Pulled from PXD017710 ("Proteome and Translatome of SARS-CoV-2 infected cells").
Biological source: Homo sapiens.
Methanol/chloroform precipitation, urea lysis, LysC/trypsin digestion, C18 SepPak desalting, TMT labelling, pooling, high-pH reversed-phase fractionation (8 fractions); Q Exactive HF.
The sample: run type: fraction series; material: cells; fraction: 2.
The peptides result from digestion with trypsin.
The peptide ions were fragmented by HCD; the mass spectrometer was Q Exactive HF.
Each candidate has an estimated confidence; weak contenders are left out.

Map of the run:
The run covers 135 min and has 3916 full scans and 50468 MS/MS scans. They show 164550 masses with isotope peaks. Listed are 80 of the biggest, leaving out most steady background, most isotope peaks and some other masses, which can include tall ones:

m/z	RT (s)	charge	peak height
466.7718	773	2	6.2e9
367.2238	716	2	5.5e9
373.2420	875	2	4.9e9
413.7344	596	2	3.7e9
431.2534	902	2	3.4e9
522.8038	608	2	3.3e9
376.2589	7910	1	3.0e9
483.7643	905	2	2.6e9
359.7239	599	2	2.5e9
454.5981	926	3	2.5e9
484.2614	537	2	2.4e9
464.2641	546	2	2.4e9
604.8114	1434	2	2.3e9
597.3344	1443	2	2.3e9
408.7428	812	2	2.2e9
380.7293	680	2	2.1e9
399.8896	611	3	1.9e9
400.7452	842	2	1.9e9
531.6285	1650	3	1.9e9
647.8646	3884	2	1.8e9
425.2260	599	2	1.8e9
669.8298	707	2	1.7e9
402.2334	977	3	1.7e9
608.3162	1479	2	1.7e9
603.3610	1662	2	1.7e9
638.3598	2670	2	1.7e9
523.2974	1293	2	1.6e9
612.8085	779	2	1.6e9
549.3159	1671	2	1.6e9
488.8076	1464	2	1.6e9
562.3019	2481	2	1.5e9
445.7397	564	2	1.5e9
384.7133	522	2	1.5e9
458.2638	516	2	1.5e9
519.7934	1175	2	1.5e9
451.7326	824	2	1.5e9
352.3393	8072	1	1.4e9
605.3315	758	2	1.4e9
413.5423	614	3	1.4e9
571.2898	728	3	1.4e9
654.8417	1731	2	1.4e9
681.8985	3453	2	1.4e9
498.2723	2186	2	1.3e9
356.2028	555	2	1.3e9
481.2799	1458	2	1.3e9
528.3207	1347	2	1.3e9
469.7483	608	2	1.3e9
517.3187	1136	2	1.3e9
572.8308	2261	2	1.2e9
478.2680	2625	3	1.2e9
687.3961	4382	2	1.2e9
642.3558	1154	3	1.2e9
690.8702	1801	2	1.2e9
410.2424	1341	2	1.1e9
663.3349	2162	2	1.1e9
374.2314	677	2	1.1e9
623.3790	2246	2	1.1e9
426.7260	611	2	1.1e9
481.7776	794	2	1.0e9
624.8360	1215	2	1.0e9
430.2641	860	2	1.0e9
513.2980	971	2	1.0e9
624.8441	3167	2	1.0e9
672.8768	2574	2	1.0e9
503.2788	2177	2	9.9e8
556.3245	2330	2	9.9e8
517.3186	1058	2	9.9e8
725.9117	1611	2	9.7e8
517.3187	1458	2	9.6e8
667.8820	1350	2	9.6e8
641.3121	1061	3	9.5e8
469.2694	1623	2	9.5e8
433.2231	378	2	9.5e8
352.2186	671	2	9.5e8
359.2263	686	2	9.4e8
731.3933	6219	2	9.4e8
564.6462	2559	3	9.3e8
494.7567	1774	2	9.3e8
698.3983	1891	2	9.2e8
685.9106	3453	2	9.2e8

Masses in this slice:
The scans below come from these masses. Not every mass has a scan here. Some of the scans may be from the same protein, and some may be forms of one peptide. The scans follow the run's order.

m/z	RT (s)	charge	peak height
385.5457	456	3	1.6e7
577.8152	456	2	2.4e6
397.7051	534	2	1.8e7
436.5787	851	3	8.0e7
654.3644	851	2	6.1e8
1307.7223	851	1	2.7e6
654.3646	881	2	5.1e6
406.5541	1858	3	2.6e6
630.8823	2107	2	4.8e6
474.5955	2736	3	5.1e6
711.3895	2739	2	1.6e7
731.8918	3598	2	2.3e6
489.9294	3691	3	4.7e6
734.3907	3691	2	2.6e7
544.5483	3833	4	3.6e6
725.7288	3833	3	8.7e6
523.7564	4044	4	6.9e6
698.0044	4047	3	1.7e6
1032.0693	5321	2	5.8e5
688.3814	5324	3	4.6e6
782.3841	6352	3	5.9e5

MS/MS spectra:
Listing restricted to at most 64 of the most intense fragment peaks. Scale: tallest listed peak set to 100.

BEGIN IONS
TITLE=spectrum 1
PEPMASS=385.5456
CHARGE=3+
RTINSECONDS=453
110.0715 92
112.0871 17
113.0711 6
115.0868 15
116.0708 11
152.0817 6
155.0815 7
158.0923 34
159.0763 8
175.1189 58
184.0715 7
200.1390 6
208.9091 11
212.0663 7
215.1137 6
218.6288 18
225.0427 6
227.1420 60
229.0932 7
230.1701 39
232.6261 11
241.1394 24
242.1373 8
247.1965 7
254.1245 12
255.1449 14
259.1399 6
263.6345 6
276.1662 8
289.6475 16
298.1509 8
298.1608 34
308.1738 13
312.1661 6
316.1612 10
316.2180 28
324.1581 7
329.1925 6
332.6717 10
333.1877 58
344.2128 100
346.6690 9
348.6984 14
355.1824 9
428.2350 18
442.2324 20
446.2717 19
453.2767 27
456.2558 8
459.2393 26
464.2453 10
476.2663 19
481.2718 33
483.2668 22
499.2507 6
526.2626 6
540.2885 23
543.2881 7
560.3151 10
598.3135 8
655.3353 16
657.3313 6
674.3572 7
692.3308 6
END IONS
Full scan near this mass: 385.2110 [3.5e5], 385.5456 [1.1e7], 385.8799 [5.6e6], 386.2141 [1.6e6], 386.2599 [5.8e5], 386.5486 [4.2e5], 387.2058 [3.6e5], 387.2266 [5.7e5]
Leading candidate: [+229.1629]-NHNNIGTR
Confidence in the match: 99%
Competing matches: none found
Peaks accounted for:
- 110.0715: imm. H
- 112.0871: imm. R-17
- 158.0923: y1-17
- 159.0763: int GT
- 175.1189: y1
- 229.0932: int NN
- 230.1701: intact tag
- 232.6261: b2-17^2+
- 241.1394: b2^2+
- 259.1399: y2-17
- 276.1662: y2
- 289.6475: b3-17^2+
- 298.1608: b3^2+
- 316.1612: y3-17
- 316.2180: a1
- 333.1877: y3
- 344.2128: b1
- 346.6690: b4-17^2+
- 355.1824: b4^2+
- 446.2717: y4
- 453.2767: a2
- 464.2453: b2-17
- 481.2718: b2
- 543.2881: y5-17
- 560.3151: y5
- 657.3313: y6-17
- 674.3572: y6
- 692.3308: b4-17

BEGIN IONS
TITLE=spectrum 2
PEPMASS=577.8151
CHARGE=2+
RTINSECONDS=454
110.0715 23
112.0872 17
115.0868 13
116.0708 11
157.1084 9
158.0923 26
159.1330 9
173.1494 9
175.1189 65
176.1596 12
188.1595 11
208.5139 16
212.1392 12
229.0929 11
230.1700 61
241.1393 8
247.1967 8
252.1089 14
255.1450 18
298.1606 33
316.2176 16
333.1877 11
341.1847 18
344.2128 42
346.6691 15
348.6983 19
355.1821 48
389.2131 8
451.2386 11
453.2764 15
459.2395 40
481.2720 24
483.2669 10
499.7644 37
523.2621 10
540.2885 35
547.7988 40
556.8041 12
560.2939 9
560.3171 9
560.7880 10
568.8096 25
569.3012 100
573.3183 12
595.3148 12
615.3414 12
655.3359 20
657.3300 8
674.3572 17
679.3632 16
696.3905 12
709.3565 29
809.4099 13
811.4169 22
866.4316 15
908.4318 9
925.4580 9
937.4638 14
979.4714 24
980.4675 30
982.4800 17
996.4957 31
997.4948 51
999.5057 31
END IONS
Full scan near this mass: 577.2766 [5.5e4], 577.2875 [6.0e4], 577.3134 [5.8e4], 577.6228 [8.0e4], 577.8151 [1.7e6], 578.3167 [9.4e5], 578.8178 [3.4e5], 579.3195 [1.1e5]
Same neutral mass as scan 1, in a different charge state and at about the same time. Shared peaks include scan 1's b1, b2, b4^2+, y1, y3, y5 and y6.
Leading candidate: [+229.1629]-NHNNIGTR
Confidence in the match: 90%
Competing matches: none found
Peaks accounted for:
- 110.0715: imm. H
- 112.0872: imm. R-17
- 157.1084: y1-18
- 158.0923: y1-17
- 175.1189: y1
- 230.1700: intact tag
- 316.2176: a1
- 333.1877: y3
- 344.2128: b1
- 346.6691: b4-17^2+
- 355.1821: b4^2+
- 453.2764: a2
- 481.2720: b2
- 560.3171: y5
- 568.8096: prec-18^2+
- 569.3012: prec-17^2+
- 595.3148: b3
- 657.3300: y6-17
- 674.3572: y6
- 709.3565: b4
- 811.4169: y7

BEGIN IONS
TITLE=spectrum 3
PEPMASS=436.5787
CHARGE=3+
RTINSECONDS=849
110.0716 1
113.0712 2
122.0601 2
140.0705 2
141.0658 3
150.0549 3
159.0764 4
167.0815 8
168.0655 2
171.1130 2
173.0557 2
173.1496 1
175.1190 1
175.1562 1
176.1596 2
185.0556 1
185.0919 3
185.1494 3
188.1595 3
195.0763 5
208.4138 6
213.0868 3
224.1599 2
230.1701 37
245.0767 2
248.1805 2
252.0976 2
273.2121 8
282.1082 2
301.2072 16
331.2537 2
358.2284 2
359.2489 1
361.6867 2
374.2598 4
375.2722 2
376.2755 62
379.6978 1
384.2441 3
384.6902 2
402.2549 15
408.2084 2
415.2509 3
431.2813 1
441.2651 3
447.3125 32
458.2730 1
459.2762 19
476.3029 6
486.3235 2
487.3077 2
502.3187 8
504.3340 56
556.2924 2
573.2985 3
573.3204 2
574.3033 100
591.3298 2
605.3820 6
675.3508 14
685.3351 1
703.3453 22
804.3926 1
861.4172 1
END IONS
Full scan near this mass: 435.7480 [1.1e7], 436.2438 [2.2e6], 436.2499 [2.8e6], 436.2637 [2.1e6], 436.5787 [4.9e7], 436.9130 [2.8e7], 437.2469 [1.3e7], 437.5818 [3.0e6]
Leading candidate: [+229.1629]-ATGDETGAK[+229.1629]
Confidence in the match: 99%
Competing matches: none found
Peaks accounted for:
- 141.0658: int TG-18
- 159.0764: int TG
- 173.0557: int GD
- 224.1599: y2^2+
- 230.1701: intact tag
- 245.0767: int DE
- 273.2121: a1
- 301.2072: b1
- 359.2489: y1-17
- 374.2598: a2
- 376.2755: y1
- 384.2441: b2-18
- 402.2549: b2
- 431.2813: a3
- 441.2651: b3-18
- 447.3125: y2
- 459.2762: b3
- 486.3235: y3-18
- 487.3077: y3-17
- 504.3340: y3
- 556.2924: b4-18
- 574.3033: b4
- 605.3820: y4
- 675.3508: a5
- 685.3351: b5-18
- 703.3453: b5
- 804.3926: b6
- 861.4172: b7

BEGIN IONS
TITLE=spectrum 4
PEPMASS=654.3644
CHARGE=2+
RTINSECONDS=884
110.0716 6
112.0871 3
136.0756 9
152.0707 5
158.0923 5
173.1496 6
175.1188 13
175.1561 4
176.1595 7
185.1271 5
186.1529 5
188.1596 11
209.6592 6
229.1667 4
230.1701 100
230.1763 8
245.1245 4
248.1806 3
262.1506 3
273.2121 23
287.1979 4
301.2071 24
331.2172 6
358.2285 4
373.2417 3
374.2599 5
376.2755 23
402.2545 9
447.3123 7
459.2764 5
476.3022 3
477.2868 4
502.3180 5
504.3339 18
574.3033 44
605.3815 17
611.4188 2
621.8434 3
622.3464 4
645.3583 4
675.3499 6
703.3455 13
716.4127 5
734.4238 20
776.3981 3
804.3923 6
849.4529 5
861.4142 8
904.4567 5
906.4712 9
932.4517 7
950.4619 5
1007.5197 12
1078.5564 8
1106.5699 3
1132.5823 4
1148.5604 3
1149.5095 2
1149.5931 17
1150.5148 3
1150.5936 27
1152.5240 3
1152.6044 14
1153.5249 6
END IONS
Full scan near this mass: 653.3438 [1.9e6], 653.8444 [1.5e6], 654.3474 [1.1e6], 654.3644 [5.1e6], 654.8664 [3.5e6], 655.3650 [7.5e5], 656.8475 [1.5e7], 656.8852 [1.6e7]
Same neutral mass as scan 3, in a different charge state. The peaks in common include scan 3's b4, b5, b6, b7, y1, y2, y3 and y4.
Leading candidate: [+229.1629]-ATGDETGAK[+229.1629]
Confidence in the match: 99%
Competing matches: none found
Peaks accounted for:
- 230.1701: intact tag
- 273.2121: a1
- 301.2071: b1
- 374.2599: a2
- 376.2755: y1
- 402.2545: b2
- 447.3123: y2
- 459.2764: b3
- 504.3339: y3
- 574.3033: b4
- 605.3815: y4
- 645.3583: prec-18^2+
- 675.3499: a5
- 703.3455: b5
- 716.4127: y5-18
- 734.4238: y5
- 776.3981: a6
- 804.3923: b6
- 849.4529: y6
- 861.4142: b7
- 904.4567: a8
- 906.4712: y7
- 932.4517: b8
- 1007.5197: y8

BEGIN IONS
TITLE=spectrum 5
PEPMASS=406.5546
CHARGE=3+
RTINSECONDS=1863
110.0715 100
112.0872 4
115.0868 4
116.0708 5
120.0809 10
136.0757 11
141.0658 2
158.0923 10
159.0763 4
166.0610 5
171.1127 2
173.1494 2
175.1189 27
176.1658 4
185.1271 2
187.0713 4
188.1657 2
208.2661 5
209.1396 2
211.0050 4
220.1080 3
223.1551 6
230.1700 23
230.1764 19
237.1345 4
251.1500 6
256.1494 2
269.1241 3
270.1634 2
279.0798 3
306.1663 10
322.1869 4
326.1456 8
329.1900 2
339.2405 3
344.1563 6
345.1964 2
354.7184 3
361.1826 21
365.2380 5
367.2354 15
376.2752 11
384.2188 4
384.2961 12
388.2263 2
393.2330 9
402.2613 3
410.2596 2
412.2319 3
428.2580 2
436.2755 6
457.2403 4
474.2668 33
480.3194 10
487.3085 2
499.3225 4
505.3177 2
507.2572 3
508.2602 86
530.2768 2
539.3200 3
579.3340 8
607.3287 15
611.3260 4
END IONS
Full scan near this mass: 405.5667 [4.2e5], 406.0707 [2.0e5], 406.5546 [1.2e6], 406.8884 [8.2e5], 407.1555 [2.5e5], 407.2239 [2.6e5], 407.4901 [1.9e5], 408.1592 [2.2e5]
Leading candidate: [+229.1629]-YDVHLGER
Confidence in the match: 99%
Competing matches: none found
Peaks accounted for:
- 110.0715: imm. H
- 112.0872: imm. R-17
- 136.0757: imm. Y
- 158.0923: y1-17
- 159.0763: int GE-28
- 171.1127: int LG
- 175.1189: y1
- 187.0713: int GE
- 209.1396: int VH-28
- 223.1551: int HL-28
- 230.1700: intact tag
- 237.1345: int VH
- 251.1500: int HL
- 306.1663: y5^2+
- 344.1563: y3-17
- 361.1826: y3
- 365.2380: a1
- 393.2330: b1
- 457.2403: y4-17
- 474.2668: y4
- 508.2602: b2
- 579.3340: a3
- 607.3287: b3
- 611.3260: y5

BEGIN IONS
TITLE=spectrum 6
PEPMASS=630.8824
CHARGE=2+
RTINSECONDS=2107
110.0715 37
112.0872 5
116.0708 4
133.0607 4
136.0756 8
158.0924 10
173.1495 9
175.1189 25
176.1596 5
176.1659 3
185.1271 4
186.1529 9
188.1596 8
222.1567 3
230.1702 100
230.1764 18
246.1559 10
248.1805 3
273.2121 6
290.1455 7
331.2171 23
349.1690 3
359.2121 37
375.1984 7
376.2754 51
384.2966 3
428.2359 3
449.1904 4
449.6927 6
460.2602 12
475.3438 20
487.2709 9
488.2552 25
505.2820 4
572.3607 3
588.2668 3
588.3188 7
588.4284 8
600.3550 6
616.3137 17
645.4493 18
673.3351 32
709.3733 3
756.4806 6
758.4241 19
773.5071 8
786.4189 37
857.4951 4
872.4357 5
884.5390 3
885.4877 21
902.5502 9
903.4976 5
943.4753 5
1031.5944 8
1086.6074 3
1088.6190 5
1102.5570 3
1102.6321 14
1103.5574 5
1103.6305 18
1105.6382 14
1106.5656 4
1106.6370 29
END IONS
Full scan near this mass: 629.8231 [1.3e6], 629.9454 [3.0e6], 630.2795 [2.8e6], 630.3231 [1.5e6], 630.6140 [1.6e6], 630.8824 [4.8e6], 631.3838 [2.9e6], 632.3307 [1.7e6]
Leading candidate: [+229.1629]-EEQGLVK[+229.1629]
Confidence in the match: 99%
Competing matches: none found
Peaks accounted for:
- 230.1702: intact tag
- 331.2171: a1
- 359.2121: b1
- 376.2754: y1
- 460.2602: a2
- 475.3438: y2
- 488.2552: b2
- 588.3188: a3
- 588.4284: y3
- 616.3137: b3
- 645.4493: y4
- 673.3351: b4
- 756.4806: y5-17
- 758.4241: a5
- 773.5071: y5
- 786.4189: b5
- 857.4951: a6
- 884.5390: y6-18
- 885.4877: b6
- 902.5502: y6

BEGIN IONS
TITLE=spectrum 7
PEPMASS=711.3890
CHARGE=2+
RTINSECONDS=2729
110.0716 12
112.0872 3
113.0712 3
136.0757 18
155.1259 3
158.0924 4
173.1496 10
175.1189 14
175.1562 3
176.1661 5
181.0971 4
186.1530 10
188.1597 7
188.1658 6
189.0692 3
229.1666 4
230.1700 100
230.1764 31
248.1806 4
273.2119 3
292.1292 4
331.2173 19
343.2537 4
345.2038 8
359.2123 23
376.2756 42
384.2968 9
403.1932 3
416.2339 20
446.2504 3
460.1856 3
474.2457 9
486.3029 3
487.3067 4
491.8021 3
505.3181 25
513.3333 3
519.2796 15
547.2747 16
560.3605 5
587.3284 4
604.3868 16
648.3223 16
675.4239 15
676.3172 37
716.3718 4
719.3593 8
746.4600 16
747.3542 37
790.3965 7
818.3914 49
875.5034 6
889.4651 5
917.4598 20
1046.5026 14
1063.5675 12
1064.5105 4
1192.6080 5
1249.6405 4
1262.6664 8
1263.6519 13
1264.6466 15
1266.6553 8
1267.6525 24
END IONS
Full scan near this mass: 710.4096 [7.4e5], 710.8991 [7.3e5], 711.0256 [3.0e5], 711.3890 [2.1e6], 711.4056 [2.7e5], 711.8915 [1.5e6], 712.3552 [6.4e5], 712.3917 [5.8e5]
Leading candidate: [+229.1629]-EGMEAAVEK[+229.1629]
Confidence in the match: 99%
Competing matches: none found
Peaks accounted for:
- 189.0692: int GM
- 230.1700: intact tag
- 331.2173: a1
- 359.2123: b1
- 376.2756: y1
- 416.2339: b2
- 487.3067: y2-18
- 505.3181: y2
- 519.2796: a3
- 547.2747: b3
- 604.3868: y3
- 648.3223: a4
- 675.4239: y4
- 676.3172: b4
- 719.3593: a5
- 746.4600: y5
- 747.3542: b5
- 790.3965: a6
- 818.3914: b6
- 875.5034: y6
- 889.4651: a7
- 917.4598: b7
- 1046.5026: b8
- 1063.5675: y8

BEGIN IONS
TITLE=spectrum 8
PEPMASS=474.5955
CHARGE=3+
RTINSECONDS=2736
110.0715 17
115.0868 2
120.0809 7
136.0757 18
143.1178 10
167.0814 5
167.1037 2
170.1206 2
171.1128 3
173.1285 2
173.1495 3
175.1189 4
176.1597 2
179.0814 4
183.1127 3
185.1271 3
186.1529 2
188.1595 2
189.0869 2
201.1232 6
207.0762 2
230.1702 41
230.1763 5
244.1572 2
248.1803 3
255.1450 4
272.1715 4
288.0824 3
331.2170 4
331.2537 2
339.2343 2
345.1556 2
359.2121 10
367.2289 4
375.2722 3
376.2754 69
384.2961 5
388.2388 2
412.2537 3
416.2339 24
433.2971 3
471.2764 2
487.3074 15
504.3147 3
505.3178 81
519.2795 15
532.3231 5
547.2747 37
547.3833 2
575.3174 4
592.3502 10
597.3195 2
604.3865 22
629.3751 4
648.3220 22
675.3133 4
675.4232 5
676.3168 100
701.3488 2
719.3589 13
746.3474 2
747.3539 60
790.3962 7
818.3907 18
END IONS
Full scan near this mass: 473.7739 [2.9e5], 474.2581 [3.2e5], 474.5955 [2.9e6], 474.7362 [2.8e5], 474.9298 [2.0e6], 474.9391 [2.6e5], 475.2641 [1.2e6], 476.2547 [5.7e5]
Same neutral mass as scan 7, in a different charge state and at about the same time. The peaks in common include that scan's b3, b4, b5, b6, y1, y2, y3 and y4.
Leading candidate: [+229.1629]-EGMEAAVEK[+229.1629]
Confidence in the match: 99%
Competing matches: none found
Peaks accounted for:
- 143.1178: int AV-28
- 171.1128: int AV
- 230.1702: intact tag
- 244.1572: y2-18^2+
- 331.2170: a1
- 359.2121: b1
- 376.2754: y1
- 388.2388: a2
- 416.2339: b2
- 487.3074: y2-18
- 505.3178: y2
- 519.2795: a3
- 547.2747: b3
- 604.3865: y3
- 648.3220: a4
- 675.4232: y4
- 676.3168: b4
- 719.3589: a5
- 747.3539: b5
- 790.3962: a6
- 818.3907: b6

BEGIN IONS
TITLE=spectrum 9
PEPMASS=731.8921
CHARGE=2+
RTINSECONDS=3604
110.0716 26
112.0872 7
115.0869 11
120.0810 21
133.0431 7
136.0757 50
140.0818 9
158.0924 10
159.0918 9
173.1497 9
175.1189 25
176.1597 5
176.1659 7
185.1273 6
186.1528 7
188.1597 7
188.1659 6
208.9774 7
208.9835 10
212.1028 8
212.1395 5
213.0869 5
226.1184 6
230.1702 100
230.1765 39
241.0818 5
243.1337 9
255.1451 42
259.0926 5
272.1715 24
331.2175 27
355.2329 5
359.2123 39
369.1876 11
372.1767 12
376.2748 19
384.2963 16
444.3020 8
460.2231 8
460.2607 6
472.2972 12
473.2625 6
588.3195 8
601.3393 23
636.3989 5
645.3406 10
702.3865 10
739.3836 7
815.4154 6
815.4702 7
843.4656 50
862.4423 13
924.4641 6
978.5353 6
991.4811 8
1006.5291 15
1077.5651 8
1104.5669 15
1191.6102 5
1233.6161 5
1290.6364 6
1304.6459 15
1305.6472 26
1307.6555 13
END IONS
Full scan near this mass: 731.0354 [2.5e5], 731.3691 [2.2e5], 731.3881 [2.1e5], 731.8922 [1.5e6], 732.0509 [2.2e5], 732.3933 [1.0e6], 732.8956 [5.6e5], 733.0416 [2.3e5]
Leading candidate: [+229.1629]-EIEELYANPR
Confidence in the match: 99%
Competing matches: none found
Peaks accounted for:
- 112.0872: imm. R-17
- 136.0757: imm. Y
- 158.0924: y1-17
- 175.1189: y1
- 212.1028: int NP
- 230.1702: intact tag
- 241.0818: int EE-18
- 243.1337: int IE
- 255.1451: y2-17
- 259.0926: int EE
- 272.1715: y2
- 331.2175: a1
- 359.2123: b1
- 369.1876: y3-17
- 372.1767: int IEE
- 444.3020: a2
- 472.2972: b2
- 601.3393: b3
- 815.4702: a5
- 843.4656: b5
- 862.4423: y7
- 978.5353: a6
- 991.4811: y8
- 1006.5291: b6
- 1077.5651: b7
- 1104.5669: y9
- 1191.6102: b8

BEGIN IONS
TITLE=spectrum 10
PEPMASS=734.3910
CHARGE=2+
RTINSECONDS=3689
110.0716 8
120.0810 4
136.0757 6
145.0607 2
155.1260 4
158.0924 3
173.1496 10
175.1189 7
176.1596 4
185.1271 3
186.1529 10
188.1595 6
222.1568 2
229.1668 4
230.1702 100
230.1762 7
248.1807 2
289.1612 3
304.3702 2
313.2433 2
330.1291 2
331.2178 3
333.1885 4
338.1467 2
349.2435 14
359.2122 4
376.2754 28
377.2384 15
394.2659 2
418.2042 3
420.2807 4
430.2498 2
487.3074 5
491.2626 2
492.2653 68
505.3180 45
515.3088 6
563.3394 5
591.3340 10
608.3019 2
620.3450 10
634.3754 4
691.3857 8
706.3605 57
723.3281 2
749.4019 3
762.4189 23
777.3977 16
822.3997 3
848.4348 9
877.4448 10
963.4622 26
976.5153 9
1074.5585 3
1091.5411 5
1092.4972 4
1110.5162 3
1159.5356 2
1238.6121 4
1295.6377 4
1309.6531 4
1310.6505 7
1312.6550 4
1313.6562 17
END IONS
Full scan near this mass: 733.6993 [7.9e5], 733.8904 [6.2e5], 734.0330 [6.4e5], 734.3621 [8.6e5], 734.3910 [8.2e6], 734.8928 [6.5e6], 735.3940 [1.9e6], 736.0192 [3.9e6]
Leading candidate: [+229.1629]-FDVDAADEK[+229.1629]
Confidence in the match: 99%
Competing matches: none found
Peaks accounted for:
- 120.0810: imm. F
- 230.1702: intact tag
- 330.1291: int DVD
- 349.2435: a1
- 376.2754: y1
- 377.2384: b1
- 487.3074: y2-18
- 492.2653: b2
- 505.3180: y2
- 563.3394: a3
- 591.3340: b3
- 620.3450: y3
- 691.3857: y4
- 706.3605: b4
- 749.4019: a5
- 762.4189: y5
- 777.3977: b5
- 848.4348: b6
- 877.4448: y6
- 963.4622: b7
- 976.5153: y7
- 1091.5411: y8
- 1092.4972: b8

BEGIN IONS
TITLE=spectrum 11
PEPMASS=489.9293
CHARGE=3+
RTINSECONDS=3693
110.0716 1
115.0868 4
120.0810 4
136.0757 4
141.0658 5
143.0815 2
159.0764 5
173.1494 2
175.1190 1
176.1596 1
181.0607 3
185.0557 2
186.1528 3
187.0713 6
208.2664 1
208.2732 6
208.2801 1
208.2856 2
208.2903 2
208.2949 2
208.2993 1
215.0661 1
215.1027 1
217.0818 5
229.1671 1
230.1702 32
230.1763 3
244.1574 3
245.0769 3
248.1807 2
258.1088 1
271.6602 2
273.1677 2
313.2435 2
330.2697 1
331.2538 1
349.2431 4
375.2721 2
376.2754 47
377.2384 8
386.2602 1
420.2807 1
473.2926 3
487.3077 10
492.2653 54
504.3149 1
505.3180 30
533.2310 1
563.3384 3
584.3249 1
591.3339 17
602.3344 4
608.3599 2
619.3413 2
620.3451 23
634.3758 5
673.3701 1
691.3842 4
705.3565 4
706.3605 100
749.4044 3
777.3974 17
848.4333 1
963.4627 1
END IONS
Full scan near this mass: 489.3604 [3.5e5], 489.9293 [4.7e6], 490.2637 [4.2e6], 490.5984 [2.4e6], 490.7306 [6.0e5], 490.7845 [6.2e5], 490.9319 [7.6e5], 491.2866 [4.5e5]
The same neutral mass as scan 10, in a different charge state and at about the same time. Shared peaks include scan 10's b4, b5, b6, b7, y1, y2, y3 and y4.
Leading candidate: [+229.1629]-FDVDAADEK[+229.1629]
Confidence in the match: 99%
Competing matches: none found
Peaks accounted for:
- 115.0868: int AA-28
- 120.0810: imm. F
- 143.0815: int AA
- 159.0764: int DA-28
- 187.0713: int DA
- 215.1027: int DV
- 217.0818: int DE-28
- 230.1702: intact tag
- 244.1574: y2-18^2+
- 245.0769: int DE
- 258.1088: int DAA
- 349.2431: a1
- 376.2754: y1
- 377.2384: b1
- 487.3077: y2-18
- 492.2653: b2
- 505.3180: y2
- 563.3384: a3
- 591.3339: b3
- 602.3344: y3-18
- 620.3451: y3
- 673.3701: y4-18
- 691.3842: y4
- 706.3605: b4
- 749.4044: a5
- 777.3974: b5
- 848.4333: b6
- 963.4627: b7

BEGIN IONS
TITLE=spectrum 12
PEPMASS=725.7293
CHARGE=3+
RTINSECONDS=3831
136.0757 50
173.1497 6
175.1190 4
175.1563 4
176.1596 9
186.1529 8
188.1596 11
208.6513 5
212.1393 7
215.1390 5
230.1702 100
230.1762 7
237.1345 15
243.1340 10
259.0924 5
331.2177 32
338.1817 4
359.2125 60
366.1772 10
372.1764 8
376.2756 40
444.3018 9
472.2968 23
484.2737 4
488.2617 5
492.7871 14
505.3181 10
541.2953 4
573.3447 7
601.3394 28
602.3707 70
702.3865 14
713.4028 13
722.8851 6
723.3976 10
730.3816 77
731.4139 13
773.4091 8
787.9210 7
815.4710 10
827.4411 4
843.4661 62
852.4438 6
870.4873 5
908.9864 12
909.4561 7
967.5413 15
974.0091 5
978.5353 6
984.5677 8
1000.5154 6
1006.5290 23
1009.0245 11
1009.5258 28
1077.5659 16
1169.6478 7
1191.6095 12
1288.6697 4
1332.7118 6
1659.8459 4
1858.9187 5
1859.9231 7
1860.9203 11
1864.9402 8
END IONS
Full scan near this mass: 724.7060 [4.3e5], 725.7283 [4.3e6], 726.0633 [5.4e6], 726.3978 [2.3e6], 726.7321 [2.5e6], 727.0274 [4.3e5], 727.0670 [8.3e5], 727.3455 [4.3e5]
Compared with scan 9, this peptide measures about 712.40 Da heavier. Recurring here: scan 9's b1, b2, b3, b5, b6, b7 and b8. Moved by the same mass: that scan's y2 to 984.5677 (y6 here).
Leading candidate: [+229.1629]-EIEELYANPREPEK[+229.1629]
Confidence in the match: 99%
Competing matches: none found
Peaks accounted for:
- 136.0757: imm. Y
- 215.1390: int IE-28
- 230.1702: intact tag
- 243.1340: int IE
- 259.0924: int EE
- 331.2177: a1
- 359.2125: b1
- 372.1764: int IEE
- 376.2756: y1
- 444.3018: a2
- 472.2968: b2
- 484.2737: y6-17^2+
- 492.7871: y6^2+
- 505.3181: y2
- 541.2953: y7-17^2+
- 573.3447: a3
- 601.3394: b3
- 602.3707: y3
- 702.3865: a4
- 713.4028: y4-18
- 722.8851: b10^2+
- 723.3976: y10^2+
- 730.3816: b4
- 731.4139: y4
- 787.9210: y11^2+
- 815.4710: a5
- 843.4661: b5
- 852.4438: y12^2+
- 870.4873: y5-17
- 908.9864: y13^2+
- 967.5413: y6-17
- 978.5353: a6
- 984.5677: y6
- 1006.5290: b6
- 1077.5659: b7
- 1169.6478: y8
- 1191.6095: b8
- 1288.6697: b9
- 1332.7118: y9

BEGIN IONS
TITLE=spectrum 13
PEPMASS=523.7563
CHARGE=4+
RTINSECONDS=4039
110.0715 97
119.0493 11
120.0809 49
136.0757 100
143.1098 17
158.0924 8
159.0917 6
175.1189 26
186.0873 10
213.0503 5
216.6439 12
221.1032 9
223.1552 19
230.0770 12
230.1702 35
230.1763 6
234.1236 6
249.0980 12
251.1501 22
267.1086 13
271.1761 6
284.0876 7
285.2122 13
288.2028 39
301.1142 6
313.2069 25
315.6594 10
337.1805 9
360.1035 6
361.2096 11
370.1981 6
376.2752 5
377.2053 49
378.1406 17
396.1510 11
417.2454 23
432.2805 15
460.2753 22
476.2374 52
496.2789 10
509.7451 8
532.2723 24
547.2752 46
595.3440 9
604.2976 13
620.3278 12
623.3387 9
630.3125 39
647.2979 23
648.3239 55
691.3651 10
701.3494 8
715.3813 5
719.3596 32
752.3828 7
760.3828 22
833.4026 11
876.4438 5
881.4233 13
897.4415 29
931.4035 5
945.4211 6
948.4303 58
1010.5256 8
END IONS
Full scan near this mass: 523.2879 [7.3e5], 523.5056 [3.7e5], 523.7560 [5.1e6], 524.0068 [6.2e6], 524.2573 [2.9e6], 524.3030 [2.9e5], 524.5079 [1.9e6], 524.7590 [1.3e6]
Leading candidate: [+229.1629]-M[+15.9949]FYEEHLHLDDEIR
Confidence in the match: 99%
Competing matches: none found
Peaks accounted for:
- 110.0715: imm. H
- 120.0809: imm. F
- 136.0757: imm. Y
- 158.0924: y1-17
- 175.1189: y1
- 223.1552: int HL-28
- 230.1702: intact tag
- 249.0980: int EH-18
- 251.1501: int HL
- 267.1086: int EH
- 271.1761: y2-17
- 288.2028: y2
- 360.1035: int DDE
- 377.2053: b1
- 378.1406: int EEH-18
- 396.1510: int EEH
- 417.2454: y3
- 460.2753: b2-64
- 496.2789: a2
- 532.2723: y4
- 623.3387: b3-64
- 647.2979: y5
- 752.3828: b4-64
- 760.3828: y6
- 881.4233: b5-64
- 897.4415: y7
- 945.4211: b5
- 1010.5256: y8

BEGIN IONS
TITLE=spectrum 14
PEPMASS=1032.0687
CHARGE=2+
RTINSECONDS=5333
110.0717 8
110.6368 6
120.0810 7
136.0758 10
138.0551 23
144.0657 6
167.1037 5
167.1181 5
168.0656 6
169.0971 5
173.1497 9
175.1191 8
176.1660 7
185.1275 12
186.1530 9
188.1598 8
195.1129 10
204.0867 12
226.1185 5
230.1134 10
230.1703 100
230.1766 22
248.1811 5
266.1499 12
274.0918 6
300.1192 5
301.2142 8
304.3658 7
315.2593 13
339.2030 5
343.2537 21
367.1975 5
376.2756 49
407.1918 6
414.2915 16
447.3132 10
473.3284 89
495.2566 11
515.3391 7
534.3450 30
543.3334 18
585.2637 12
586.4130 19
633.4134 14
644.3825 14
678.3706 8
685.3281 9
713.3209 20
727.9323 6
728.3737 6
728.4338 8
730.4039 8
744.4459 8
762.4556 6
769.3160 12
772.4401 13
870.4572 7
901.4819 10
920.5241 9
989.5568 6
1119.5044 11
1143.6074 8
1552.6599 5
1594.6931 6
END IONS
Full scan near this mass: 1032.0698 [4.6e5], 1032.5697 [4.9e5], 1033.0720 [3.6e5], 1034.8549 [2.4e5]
Leading candidate: [+229.1629]-LAETQEEISAEVSAK[+229.1629]
Confidence in the match: 99%
Competing matches: none found
Peaks accounted for:
- 230.1703: intact tag
- 315.2593: a1
- 343.2537: b1
- 376.2756: y1
- 414.2915: b2
- 447.3132: y2
- 515.3391: a3
- 534.3450: y3
- 543.3334: b3
- 633.4134: y4
- 644.3825: b4
- 744.4459: y5-18
- 762.4556: y5
- 772.4401: b5
- 901.4819: b6
- 920.5241: y7
- 1143.6074: b8

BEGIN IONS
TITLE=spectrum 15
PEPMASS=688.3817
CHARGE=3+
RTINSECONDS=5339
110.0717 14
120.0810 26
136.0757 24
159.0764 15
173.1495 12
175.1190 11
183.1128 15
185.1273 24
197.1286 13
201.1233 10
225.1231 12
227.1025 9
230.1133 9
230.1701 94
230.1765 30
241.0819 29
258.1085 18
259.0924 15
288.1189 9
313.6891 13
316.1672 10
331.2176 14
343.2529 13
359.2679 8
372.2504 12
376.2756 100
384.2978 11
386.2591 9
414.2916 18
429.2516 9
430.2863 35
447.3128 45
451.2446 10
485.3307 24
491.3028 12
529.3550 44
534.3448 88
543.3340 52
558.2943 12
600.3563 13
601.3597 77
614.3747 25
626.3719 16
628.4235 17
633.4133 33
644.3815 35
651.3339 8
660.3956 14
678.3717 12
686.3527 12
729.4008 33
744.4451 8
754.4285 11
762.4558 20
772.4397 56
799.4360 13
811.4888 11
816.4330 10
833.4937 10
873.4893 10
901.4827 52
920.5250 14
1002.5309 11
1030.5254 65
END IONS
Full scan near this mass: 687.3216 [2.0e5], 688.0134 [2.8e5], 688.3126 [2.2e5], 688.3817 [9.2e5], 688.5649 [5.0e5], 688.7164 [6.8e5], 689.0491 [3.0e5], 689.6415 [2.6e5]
Same neutral mass as scan 14, at another charge and at about the same time. Recurring here: scan 14's b5, b6, y1, y2, y3, y4, y5 and y7.
Leading candidate: [+229.1629]-LAETQEEISAEVSAK[+229.1629]
Confidence in the match: 99%
Competing matches: none found
Peaks accounted for:
- 159.0764: int SA
- 183.1128: int IS-18
- 201.1233: int IS
- 230.1133: int TQ
- 230.1701: intact tag
- 241.0819: int EE-18
- 258.1085: int QE
- 259.0924: int EE
- 288.1189: int SAE
- 343.2529: b1
- 376.2756: y1
- 414.2916: b2
- 430.2863: y2-17
- 447.3128: y2
- 534.3448: y3
- 543.3340: b3
- 626.3719: b4-18
- 633.4133: y4
- 644.3815: b4
- 744.4451: y5-18
- 754.4285: b5-18
- 762.4558: y5
- 772.4397: b5
- 833.4937: y6
- 873.4893: a6
- 901.4827: b6
- 920.5250: y7
- 1002.5309: a7
- 1030.5254: b7

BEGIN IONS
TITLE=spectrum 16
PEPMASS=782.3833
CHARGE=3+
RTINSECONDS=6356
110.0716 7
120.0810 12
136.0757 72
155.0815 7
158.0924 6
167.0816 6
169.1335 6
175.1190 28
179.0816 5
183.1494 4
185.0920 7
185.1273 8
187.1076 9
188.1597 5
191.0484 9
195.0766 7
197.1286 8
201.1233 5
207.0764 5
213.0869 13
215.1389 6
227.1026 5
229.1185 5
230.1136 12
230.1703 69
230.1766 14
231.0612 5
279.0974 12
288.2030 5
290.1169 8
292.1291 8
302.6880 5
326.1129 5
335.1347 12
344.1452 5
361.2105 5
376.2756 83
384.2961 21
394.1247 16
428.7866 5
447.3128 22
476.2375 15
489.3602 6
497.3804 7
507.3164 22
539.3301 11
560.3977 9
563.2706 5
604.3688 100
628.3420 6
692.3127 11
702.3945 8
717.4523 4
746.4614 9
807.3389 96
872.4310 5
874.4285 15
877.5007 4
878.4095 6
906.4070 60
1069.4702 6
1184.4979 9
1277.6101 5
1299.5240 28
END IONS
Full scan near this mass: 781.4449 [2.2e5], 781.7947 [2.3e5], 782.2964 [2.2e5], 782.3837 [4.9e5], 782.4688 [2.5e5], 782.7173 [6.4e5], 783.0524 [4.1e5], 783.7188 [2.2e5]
Leading candidate: [+229.1629]-MDSEDVYDDVETIPMK[+229.1629]
Confidence in the match: 99%
Competing matches: none found
Peaks accounted for:
- 136.0757: imm. Y
- 197.1286: int TI-18
- 201.1233: int VE-28
- 215.1389: int TI
- 229.1185: int VE
- 230.1703: intact tag
- 231.0612: int DD
- 279.0974: int YD
- 302.6880: y3^2+
- 344.1452: int EDV
- 361.2105: b1
- 376.2756: y1
- 394.1247: int YDD
- 476.2375: b2
- 507.3164: y2
- 563.2706: b3
- 604.3688: y3
- 692.3127: b4
- 717.4523: y4
- 807.3389: b5
- 878.4095: a6
- 906.4070: b6
- 1069.4702: b7
- 1184.4979: b8
- 1299.5240: b9

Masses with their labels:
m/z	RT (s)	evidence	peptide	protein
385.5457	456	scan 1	[+229.1629]-NHNNIGTR	MGAM2
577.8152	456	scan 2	[+229.1629]-NHNNIGTR	MGAM2
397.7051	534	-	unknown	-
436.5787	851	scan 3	[+229.1629]-ATGDETGAK[+229.1629]	RPS3A
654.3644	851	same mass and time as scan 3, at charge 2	[+229.1629]-ATGDETGAK[+229.1629]	RPS3A
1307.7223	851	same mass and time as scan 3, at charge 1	[+229.1629]-ATGDETGAK[+229.1629]	RPS3A
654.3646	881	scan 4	[+229.1629]-ATGDETGAK[+229.1629]	RPS3A
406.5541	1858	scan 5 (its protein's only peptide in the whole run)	[+229.1629]-YDVHLGER	DDHD2 (rests on one peptide)
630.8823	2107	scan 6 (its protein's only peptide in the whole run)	[+229.1629]-EEQGLVK[+229.1629]	UTP23 (rests on one peptide)
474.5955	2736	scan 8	[+229.1629]-EGMEAAVEK[+229.1629]	XRN2
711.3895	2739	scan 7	[+229.1629]-EGMEAAVEK[+229.1629]	XRN2
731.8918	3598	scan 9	[+229.1629]-EIEELYANPR	MGAM2
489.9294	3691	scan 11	[+229.1629]-FDVDAADEK[+229.1629]	XRN2
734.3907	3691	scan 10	[+229.1629]-FDVDAADEK[+229.1629]	XRN2
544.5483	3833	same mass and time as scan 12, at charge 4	[+229.1629]-EIEELYANPREPEK[+229.1629]	MGAM2
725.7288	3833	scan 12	[+229.1629]-EIEELYANPREPEK[+229.1629]	MGAM2
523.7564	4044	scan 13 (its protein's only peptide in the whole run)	[+229.1629]-M[+15.9949]FYEEHLHLDDEIR	ADI1 (rests on one peptide)
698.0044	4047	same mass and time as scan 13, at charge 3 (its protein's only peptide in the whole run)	[+229.1629]-M[+15.9949]FYEEHLHLDDEIR	ADI1 (rests on one peptide)
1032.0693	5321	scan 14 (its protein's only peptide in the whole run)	[+229.1629]-LAETQEEISAEVSAK[+229.1629]	LUC7L (rests on one peptide)
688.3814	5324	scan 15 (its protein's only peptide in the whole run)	[+229.1629]-LAETQEEISAEVSAK[+229.1629]	LUC7L (rests on one peptide)
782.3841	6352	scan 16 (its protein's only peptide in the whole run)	[+229.1629]-MDSEDVYDDVETIPMK[+229.1629]	PROM1 (rests on one peptide)

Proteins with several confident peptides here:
- Scans 1, 2, 9 and 12: 3 peptides of Probable maltase-glucoamylase 2 (MGAM2, Q2M2H8). These scans cover residues 1352-1365 and 1537-1544 of its 2515 residues.
- Scans 7, 8, 10 and 11: 2 peptides of 5'-3' exoribonuclease 2 (XRN2, Q9H0D6). These scans cover residues 124-132 and 525-533 of its 950 residues.